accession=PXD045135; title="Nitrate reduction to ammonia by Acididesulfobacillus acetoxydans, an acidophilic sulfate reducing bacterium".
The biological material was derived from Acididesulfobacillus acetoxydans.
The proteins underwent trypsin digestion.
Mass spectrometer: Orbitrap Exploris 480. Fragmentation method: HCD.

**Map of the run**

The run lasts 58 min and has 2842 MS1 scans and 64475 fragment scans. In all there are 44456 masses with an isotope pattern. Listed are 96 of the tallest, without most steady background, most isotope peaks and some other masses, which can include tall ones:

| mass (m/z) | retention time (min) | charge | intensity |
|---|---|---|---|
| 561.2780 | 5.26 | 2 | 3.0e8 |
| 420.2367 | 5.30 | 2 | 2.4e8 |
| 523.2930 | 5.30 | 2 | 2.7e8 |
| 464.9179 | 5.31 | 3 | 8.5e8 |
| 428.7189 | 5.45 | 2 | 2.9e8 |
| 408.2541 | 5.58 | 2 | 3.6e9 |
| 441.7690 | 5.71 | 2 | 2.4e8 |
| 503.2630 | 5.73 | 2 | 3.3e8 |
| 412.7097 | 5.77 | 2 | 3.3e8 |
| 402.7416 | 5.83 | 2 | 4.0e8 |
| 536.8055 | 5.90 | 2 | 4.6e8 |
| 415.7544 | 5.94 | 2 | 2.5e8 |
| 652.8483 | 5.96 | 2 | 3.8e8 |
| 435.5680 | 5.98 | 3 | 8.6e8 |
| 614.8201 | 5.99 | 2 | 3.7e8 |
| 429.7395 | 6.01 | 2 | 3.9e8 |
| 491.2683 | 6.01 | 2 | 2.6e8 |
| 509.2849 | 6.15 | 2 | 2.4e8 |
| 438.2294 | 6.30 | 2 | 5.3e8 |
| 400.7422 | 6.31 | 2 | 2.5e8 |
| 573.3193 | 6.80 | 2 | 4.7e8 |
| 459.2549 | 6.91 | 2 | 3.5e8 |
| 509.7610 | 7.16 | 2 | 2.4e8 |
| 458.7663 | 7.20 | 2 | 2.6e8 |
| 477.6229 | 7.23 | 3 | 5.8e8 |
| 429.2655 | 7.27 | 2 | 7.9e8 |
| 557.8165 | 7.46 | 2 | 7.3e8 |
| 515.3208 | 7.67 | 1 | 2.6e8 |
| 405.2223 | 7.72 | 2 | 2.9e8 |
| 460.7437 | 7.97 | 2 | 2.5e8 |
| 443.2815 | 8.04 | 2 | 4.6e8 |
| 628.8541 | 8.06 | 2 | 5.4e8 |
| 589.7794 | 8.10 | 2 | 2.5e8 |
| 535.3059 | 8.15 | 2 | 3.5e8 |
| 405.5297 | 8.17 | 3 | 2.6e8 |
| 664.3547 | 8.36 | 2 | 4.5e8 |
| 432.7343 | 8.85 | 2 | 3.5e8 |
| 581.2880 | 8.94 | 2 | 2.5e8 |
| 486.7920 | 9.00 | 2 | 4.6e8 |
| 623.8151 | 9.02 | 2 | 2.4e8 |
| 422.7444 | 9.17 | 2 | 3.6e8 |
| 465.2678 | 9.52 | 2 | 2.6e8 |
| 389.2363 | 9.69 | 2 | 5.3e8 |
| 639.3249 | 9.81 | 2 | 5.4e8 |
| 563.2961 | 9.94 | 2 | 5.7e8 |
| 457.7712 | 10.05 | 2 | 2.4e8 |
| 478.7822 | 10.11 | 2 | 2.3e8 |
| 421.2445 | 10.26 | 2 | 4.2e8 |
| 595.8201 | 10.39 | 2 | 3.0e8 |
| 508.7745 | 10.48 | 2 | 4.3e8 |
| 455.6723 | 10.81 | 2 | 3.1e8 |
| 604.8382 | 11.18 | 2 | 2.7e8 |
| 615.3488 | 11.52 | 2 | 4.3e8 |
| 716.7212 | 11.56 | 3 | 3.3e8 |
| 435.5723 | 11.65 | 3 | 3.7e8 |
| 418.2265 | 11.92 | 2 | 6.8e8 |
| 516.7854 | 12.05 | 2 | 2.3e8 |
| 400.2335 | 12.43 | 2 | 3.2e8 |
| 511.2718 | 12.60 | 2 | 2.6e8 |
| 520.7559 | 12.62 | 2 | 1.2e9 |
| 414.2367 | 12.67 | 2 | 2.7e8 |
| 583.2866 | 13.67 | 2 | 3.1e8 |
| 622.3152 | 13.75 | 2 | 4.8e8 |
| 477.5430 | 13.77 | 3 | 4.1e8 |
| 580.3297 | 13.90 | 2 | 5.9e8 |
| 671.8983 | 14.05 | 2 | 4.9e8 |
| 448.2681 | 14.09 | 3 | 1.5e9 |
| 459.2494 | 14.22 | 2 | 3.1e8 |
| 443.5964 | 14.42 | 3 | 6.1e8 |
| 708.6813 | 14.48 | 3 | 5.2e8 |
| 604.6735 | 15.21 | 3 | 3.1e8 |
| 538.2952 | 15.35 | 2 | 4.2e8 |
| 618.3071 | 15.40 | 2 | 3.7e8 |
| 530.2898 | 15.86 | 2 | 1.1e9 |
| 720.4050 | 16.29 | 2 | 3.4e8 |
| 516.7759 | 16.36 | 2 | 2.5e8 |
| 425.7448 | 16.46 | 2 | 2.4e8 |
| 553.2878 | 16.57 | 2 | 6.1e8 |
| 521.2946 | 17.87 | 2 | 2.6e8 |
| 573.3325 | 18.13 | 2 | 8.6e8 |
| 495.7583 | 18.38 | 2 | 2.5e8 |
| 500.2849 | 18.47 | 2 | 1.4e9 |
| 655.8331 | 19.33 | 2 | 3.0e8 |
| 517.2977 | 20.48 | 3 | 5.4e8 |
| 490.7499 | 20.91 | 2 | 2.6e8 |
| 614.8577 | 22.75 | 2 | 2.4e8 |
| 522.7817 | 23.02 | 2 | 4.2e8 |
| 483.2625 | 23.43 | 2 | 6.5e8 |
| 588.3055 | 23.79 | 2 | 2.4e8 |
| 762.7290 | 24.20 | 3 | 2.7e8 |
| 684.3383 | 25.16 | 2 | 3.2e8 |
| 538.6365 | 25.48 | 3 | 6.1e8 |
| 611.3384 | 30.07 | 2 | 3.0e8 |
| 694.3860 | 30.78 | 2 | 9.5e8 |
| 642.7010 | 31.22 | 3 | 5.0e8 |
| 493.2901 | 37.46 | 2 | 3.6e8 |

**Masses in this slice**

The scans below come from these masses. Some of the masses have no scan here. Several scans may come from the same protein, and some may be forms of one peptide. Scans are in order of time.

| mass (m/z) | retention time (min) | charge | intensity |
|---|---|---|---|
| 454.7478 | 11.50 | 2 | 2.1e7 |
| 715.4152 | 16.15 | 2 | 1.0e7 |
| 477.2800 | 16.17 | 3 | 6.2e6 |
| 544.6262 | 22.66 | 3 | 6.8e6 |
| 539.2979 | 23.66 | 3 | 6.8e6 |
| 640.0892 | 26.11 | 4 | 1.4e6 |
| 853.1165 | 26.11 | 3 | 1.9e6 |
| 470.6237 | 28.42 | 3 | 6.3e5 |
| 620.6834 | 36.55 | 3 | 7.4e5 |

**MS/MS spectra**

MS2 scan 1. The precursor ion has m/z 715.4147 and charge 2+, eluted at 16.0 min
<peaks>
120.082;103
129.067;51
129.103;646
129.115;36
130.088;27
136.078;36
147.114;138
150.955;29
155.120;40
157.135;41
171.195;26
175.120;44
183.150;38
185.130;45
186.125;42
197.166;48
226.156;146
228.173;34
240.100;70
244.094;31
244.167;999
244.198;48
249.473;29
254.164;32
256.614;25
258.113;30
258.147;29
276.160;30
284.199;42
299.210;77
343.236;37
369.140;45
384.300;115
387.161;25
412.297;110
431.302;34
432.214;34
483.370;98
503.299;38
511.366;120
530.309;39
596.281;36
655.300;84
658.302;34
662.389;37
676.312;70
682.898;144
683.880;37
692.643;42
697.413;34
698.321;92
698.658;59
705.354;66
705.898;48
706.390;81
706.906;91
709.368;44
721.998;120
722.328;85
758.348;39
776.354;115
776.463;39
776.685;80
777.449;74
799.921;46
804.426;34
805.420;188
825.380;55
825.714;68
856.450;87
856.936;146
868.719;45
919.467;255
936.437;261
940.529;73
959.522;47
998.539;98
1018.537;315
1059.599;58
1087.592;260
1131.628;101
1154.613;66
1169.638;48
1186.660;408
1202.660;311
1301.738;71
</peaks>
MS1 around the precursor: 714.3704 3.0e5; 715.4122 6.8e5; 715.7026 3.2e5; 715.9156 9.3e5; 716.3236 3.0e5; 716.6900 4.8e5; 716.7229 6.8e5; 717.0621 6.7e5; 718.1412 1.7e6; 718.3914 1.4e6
Peak annotations: 147.11 y1 +K, 244.17 y2 +P, 343.24 y3 +V, 805.42 y9, 919.47 y10 +N, 1018.54 y11 +V, 1131.63 y12 +I, 1202.66 y13 +A, 1301.74 y14 +V, 228.17 b2 +KV, 299.21 b3 +A, 412.30 b4 +I, 511.37 b5 +V, 940.53 b11, 1087.59 b12 +F, 1186.66 b13 +V, 129.10 y1-H2O, 130.09 y1-NH3, 226.16 y2-H2O, 530.31 y5-NH3, 1169.64 b13-NH3, 384.30 a4, 483.37 a5, 1059.60 a12, 706.91 parent-NH3²⁺, 157.14 AI-CO internal, 185.13 AI internal, 284.20 VAI internal, 120.08 Imm-F
Top hit: KVAIVNGSGGGFVPK
Reliability: 0.99
Source protein: GTP cyclohydrolase 1 type 2 homolog (DEACI_4038, A0A8S0Y4T4)

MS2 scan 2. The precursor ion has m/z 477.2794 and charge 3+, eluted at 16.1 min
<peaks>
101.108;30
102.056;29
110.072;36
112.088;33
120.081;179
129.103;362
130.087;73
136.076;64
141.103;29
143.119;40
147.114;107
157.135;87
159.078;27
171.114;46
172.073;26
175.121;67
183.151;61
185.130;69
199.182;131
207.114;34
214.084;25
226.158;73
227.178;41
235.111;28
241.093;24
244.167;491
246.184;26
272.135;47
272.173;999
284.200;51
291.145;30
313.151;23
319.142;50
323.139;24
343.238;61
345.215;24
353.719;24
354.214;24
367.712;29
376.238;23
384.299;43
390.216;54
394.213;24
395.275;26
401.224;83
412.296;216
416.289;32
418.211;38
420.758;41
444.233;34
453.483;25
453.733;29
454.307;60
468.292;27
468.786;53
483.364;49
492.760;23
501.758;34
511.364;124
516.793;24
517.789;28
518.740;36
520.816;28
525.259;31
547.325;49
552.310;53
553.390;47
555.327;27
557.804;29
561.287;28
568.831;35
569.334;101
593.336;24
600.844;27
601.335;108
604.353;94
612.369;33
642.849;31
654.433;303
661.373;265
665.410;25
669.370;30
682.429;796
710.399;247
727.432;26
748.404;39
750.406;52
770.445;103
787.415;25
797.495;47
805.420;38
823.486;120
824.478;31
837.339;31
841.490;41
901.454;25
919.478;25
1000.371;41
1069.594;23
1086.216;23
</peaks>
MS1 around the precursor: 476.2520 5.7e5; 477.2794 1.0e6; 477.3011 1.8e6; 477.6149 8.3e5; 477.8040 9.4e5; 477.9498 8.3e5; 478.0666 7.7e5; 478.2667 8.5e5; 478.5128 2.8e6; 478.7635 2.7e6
The same neutral mass as scan 1, in a different charge state and at about the same time. Recurring here: scan 1's b4, b5, y1, y2, y3, y9 and y10.
Peak annotations: 147.11 y1 +K, 244.17 y2 +P, 343.24 y3 +V, 547.33 y5 +GF, 604.35 y6 +G, 661.37 y7 +G, 748.40 y8 +S, 805.42 y9 +G, 919.48 y10 +N, 412.30 b4, 511.36 b5 +V, 682.43 b7 +NG, 129.10 y1-H2O, 130.09 y1-NH3, 226.16 y2-H2O, 787.42 y9-H2O, 394.21 y9-H2O²⁺, 901.45 y10-H2O, 557.80 y12-NH3²⁺, 642.85 y14-NH3²⁺, 141.10 b3-H2O²⁺, 395.28 b4-NH3, 665.41 b7-NH3, 1069.59 b12-H2O, 101.11 a1, 384.30 a4, 654.43 a7, 172.07 GGG internal, 284.20 VAI internal, 319.14 GGGF internal, 401.22 GFVP internal, 120.08 Imm-F
Top hit: KVAIVNGSGGGFVPK
Reliability: 0.99
Source protein: GTP cyclohydrolase 1 type 2 homolog (DEACI_4038, A0A8S0Y4T4)

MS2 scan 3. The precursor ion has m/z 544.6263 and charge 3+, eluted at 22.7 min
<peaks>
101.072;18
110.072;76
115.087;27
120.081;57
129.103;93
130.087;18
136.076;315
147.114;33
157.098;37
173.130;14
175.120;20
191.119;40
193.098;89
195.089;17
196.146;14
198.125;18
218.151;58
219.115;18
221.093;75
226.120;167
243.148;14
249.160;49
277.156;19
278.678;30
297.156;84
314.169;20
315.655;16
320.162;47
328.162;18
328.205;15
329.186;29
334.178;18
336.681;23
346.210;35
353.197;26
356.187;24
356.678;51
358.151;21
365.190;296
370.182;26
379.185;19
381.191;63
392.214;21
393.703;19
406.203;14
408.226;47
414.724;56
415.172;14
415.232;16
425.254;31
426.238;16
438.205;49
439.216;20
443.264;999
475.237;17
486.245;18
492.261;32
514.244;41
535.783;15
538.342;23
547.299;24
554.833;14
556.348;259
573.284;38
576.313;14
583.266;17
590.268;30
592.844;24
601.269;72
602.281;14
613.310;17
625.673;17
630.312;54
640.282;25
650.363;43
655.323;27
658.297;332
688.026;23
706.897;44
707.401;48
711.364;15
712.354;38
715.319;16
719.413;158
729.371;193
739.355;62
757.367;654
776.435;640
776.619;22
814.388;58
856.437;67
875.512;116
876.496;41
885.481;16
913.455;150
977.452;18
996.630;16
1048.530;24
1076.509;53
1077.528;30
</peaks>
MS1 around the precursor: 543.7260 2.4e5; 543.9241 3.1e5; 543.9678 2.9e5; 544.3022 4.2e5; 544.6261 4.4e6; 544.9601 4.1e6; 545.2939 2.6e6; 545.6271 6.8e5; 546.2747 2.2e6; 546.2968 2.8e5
Peak annotations: 147.11 y1 +K, 218.15 y2 +A, 346.21 y3 +Q, 443.26 y4 +P, 556.35 y5 +L, 278.68 y5²⁺, 719.41 y6 +Y, 776.44 y7 +G, 875.51 y8 +V, 381.19 b4, 601.27 b6 +GY, 658.30 b7 +G, 757.37 b8 +V, 379.19 b8²⁺, 856.44 b9 +V, 913.46 b10 +G, 129.10 y1-H2O, 130.09 y1-NH3, 329.19 y3-NH3, 425.25 y4-H2O, 426.24 y4-NH3, 226.12 b3-H2O, 583.27 b6-H2O, 640.28 b7-H2O, 739.36 b8-H2O, 370.18 b8-H2O²⁺, 353.20 a4, 573.28 a6, 729.37 a8, 157.10 GV internal, 193.10 GY-CO internal, 195.09 HG internal, 221.09 GY internal, 249.16 YL-CO internal, 277.16 YL internal, 297.16 PQA internal, 320.16 YGV internal, 334.18 GYL internal, 358.15 HGY internal, 415.17 HGYG internal, 101.07 Imm-Q, 110.07 Imm-H, 136.08 Imm-Y
Top hit: GSVHGYGVVGYLPQAK
Reliability: 0.99
Source protein: GTP cyclohydrolase 1 type 2 homolog (DEACI_4038, A0A8S0Y4T4)

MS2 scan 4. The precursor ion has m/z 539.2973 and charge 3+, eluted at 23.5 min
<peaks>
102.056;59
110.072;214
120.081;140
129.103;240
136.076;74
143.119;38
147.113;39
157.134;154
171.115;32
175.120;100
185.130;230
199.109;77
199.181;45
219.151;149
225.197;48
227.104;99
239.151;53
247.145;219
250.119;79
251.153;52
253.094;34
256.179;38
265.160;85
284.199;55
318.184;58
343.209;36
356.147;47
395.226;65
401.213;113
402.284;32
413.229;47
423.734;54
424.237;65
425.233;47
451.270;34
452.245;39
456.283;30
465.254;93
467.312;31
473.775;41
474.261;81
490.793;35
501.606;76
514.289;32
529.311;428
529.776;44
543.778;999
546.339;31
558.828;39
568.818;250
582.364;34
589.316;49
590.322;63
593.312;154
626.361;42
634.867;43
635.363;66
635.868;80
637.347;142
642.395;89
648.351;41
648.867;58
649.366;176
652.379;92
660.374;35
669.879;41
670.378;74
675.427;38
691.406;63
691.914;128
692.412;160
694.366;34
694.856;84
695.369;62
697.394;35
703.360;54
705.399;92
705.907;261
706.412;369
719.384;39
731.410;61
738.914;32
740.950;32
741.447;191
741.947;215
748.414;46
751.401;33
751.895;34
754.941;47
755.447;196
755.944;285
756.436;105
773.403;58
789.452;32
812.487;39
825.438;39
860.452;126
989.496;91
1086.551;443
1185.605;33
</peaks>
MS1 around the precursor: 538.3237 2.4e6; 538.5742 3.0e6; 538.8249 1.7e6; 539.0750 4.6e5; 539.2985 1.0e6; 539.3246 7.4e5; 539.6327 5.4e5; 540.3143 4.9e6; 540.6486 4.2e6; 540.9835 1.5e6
Peak annotations: 175.12 y1 +R, 402.28 y3 +KV, 660.37 y5 +EE, 731.41 y6 +A, 860.45 y7 +E, 989.50 y8 +E, 1086.55 y9 +P, 543.78 y9²⁺, 1185.61 y10 +V, 593.31 y10²⁺, 751.90 y13²⁺ +AVF, 501.61 y13³⁺, 185.13 b2 +LA, 284.20 b3 +V, 756.44 b7, 256.18 y2-H2O, 157.13 a2, 318.18 AVF internal, 356.15 PEE internal, 102.06 Imm-E, 120.08 Imm-F
Top hit: LAVFVPEEAEEKVR
Reliability: 0.99
Source protein: GTP cyclohydrolase 1 type 2 homolog (DEACI_4038, A0A8S0Y4T4)
Another precursor seems to contribute: RFLGDNVQRPLLVLPERK (4+), giving 147.11 y1, 529.31 y4, 589.32 b5, 642.40 y5, 703.36 b6

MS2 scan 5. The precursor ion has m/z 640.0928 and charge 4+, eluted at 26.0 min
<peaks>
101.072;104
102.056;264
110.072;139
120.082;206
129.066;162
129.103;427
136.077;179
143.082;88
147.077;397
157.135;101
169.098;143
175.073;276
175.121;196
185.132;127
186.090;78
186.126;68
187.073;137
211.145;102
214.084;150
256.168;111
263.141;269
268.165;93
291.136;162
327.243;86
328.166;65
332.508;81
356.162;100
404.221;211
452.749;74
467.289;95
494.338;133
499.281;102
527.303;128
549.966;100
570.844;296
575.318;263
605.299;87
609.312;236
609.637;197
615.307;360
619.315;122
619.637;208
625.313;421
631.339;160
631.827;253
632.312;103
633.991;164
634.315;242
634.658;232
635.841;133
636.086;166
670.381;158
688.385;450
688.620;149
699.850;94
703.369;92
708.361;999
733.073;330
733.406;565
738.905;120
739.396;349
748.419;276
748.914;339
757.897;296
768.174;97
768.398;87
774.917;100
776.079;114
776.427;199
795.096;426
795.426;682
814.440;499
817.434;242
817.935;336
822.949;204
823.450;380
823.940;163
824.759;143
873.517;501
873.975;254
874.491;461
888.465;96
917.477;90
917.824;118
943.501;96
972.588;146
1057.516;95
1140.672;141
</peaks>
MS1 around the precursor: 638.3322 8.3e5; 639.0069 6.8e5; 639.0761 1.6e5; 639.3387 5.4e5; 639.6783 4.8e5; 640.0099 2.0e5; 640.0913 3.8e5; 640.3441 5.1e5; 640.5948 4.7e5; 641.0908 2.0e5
Peak annotations: 175.12 y1 +R, 575.32 y5, 873.52 y8 +GKI, 972.59 y9 +V, 1140.67 y11 +PA, 570.84 y11²⁺, 748.42 y15²⁺, 499.28 y15³⁺, 670.38 y19³⁺, 733.07 y21³⁺ +GM, 776.08 y22³⁺ +E, 795.10 y23³⁺ +G, 175.07 b2 +SS, 186.13 y3-H2O²⁺, 214.08 b3-H2O, 147.08 a2, 635.84 parent-NH3⁴⁺, 268.17 LPG internal, 102.06 Imm-E, 120.08 Imm-F, 733.41 y21³⁺ 13C, 748.91 y15²⁺ 13C, 795.43 y23³⁺ 13C
Top hit: SSGEGMFRPLPGSNPAVGKIGELTR
Reliability: 0.90
Source protein: GTP cyclohydrolase 1 type 2 homolog (DEACI_4038, A0A8S0Y4T4)

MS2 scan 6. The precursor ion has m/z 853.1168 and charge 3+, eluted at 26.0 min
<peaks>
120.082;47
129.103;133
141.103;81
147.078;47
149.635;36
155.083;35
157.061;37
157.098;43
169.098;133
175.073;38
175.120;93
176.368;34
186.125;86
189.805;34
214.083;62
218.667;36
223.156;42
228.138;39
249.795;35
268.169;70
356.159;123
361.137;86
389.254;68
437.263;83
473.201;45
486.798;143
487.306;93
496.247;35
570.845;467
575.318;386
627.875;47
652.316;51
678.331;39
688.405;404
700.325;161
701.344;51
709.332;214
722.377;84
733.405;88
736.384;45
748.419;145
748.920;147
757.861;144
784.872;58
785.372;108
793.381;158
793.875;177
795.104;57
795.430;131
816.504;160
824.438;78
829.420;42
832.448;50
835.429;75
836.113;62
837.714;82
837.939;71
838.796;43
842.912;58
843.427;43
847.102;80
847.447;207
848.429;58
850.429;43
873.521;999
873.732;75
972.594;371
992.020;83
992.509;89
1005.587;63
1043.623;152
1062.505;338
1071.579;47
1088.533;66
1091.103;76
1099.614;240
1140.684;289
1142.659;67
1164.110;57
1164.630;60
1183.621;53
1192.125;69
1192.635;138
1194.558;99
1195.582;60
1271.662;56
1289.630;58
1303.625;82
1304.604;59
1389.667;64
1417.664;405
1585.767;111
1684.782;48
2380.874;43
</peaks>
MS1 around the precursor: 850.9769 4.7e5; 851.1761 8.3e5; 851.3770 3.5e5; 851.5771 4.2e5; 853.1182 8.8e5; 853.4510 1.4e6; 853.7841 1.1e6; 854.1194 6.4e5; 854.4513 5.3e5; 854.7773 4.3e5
Same neutral mass as scan 5, at another charge and at about the same time. Recurring here: that scan's b2, y1, y5, y8, y9, y11, y11²⁺ and y15²⁺.
Peak annotations: 175.12 y1 +R, 389.25 y3 +LT, 575.32 y5 +GE, 688.41 y6 +I, 816.50 y7 +K, 873.52 y8 +G, 437.26 y8²⁺, 972.59 y9 +V, 486.80 y9²⁺, 1043.62 y10 +A, 1140.68 y11 +P, 570.85 y11²⁺, 627.88 y12²⁺ +N, 748.42 y15²⁺ +PGS, 175.07 b2 +SS, 361.14 b4 +GE, 1062.51 b10, 1303.63 b13 +PGS, 652.32 b13²⁺, 1417.66 b14 +N, 709.33 b14²⁺, 757.86 b15²⁺ +P, 1585.77 b16 +A, 793.38 b16²⁺, 842.91 b17²⁺ +V, 992.02 b20²⁺ +GKI, 1192.13 b24²⁺, 186.13 y3-H2O²⁺, 1183.62 y23-NH3²⁺, 157.06 b2-H2O, 214.08 b3-H2O, 700.33 b14-H2O²⁺, 784.87 b16-NH3²⁺, 147.08 a2, 1389.67 a14, 847.10 parent-H2O³⁺, 847.45 parent-NH3³⁺, 129.10 VG-CO internal, 141.10 PA-CO internal, 155.08 PG internal, 157.10 VG internal, 169.10 PA internal, 228.14 AVG internal, 268.17 LPG internal, 356.16 PGSN internal, 120.08 Imm-F, 748.92 y15²⁺ 13C, 785.37 b16-NH3²⁺ 13C, 793.88 b16²⁺ 13C, 1192.64 b24²⁺ 13C
Top hit: SSGEGMFRPLPGSNPAVGKIGELTR
Reliability: 0.99
Source protein: GTP cyclohydrolase 1 type 2 homolog (DEACI_4038, A0A8S0Y4T4)

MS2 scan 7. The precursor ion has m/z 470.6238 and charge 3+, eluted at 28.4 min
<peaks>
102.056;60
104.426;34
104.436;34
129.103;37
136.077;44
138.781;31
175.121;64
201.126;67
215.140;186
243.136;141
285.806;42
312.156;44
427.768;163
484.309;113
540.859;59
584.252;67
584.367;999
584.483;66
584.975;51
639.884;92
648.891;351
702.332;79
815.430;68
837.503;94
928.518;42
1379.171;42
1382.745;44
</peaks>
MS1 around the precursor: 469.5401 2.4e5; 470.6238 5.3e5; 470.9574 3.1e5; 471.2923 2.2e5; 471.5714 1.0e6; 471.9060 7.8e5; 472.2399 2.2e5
Peak annotations: 175.12 y1 +R, 427.77 y7²⁺, 484.31 y8²⁺ +L, 540.86 y9²⁺ +I, 584.37 y10²⁺ +S, 648.89 y11²⁺ +E, 243.14 b2 +LE, 837.50 y7-NH3, 639.88 y11-H2O²⁺, 312.16 b3-H2O, 215.14 a2, 201.13 SI internal, 102.06 Imm-E
Top hit: LESILPERLLAR
Reliability: 0.90
Source protein: GTP cyclohydrolase 1 type 2 homolog (DEACI_4038, A0A8S0Y4T4)

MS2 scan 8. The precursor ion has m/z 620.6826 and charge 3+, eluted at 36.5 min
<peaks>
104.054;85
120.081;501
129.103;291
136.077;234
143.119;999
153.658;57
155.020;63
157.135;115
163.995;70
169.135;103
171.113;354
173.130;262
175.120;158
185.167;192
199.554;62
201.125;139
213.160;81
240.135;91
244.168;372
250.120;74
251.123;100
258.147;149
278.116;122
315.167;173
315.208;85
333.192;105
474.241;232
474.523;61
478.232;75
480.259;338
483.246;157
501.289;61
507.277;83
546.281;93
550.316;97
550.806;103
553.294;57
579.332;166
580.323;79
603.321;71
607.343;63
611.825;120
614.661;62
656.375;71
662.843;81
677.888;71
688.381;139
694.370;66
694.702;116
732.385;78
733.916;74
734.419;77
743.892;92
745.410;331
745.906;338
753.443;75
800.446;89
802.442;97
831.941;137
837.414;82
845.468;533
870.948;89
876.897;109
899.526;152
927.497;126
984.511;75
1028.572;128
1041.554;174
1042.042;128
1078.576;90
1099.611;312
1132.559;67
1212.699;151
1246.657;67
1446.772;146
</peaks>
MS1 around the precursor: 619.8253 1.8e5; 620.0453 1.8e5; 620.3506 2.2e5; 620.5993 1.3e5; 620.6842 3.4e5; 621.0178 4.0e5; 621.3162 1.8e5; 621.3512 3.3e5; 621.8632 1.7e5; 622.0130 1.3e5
Peak annotations: 244.17 y2 +PK, 315.21 y3 +A, 899.53 y8, 1028.57 y9 +E, 1099.61 y10 +A, 550.32 y10²⁺, 1212.70 y11 +I, 688.38 y12²⁺ +Y, 745.41 y13²⁺ +N, 845.47 y15²⁺ +SI, 171.11 b2 +AV, 258.15 b3 +S, 1446.77 b13, 129.10 y1-H2O, 240.14 b3-H2O, 143.12 a2, 315.17 SIN internal, 478.23 SINY internal, 136.08 Imm-Y, 745.91 y13²⁺ 13C
Top hit: AVSINYIAETVERVAPK
Reliability: 0.99
Source protein: GTP cyclohydrolase 1 type 2 homolog (DEACI_4038, A0A8S0Y4T4)

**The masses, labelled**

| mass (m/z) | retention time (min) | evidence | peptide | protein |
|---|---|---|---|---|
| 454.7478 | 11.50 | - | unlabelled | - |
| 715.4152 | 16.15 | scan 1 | KVAIVNGSGGGFVPK | GTP cyclohydrolase 1 type 2 homolog (A0A8S0Y4T4) |
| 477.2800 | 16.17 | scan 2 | KVAIVNGSGGGFVPK | GTP cyclohydrolase 1 type 2 homolog (A0A8S0Y4T4) |
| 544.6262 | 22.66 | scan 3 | GSVHGYGVVGYLPQAK | GTP cyclohydrolase 1 type 2 homolog (A0A8S0Y4T4) |
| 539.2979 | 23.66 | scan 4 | LAVFVPEEAEEKVR | GTP cyclohydrolase 1 type 2 homolog (A0A8S0Y4T4) |
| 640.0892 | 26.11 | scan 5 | SSGEGMFRPLPGSNPAVGKIGELTR | GTP cyclohydrolase 1 type 2 homolog (A0A8S0Y4T4) |
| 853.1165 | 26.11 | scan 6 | SSGEGMFRPLPGSNPAVGKIGELTR | GTP cyclohydrolase 1 type 2 homolog (A0A8S0Y4T4) |
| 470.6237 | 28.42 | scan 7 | LESILPERLLAR | GTP cyclohydrolase 1 type 2 homolog (A0A8S0Y4T4) |
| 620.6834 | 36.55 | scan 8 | AVSINYIAETVERVAPK | GTP cyclohydrolase 1 type 2 homolog (A0A8S0Y4T4) |

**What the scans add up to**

- Scans 1, 2, 3, 4, 5, 6, 7 and 8: 6 peptides of GTP cyclohydrolase 1 type 2 homolog (DEACI_4038, A0A8S0Y4T4). These scans cover residues 2-18, 138-151, 179-203, 209-220, 245-260 and 302-316 of its 388 residues.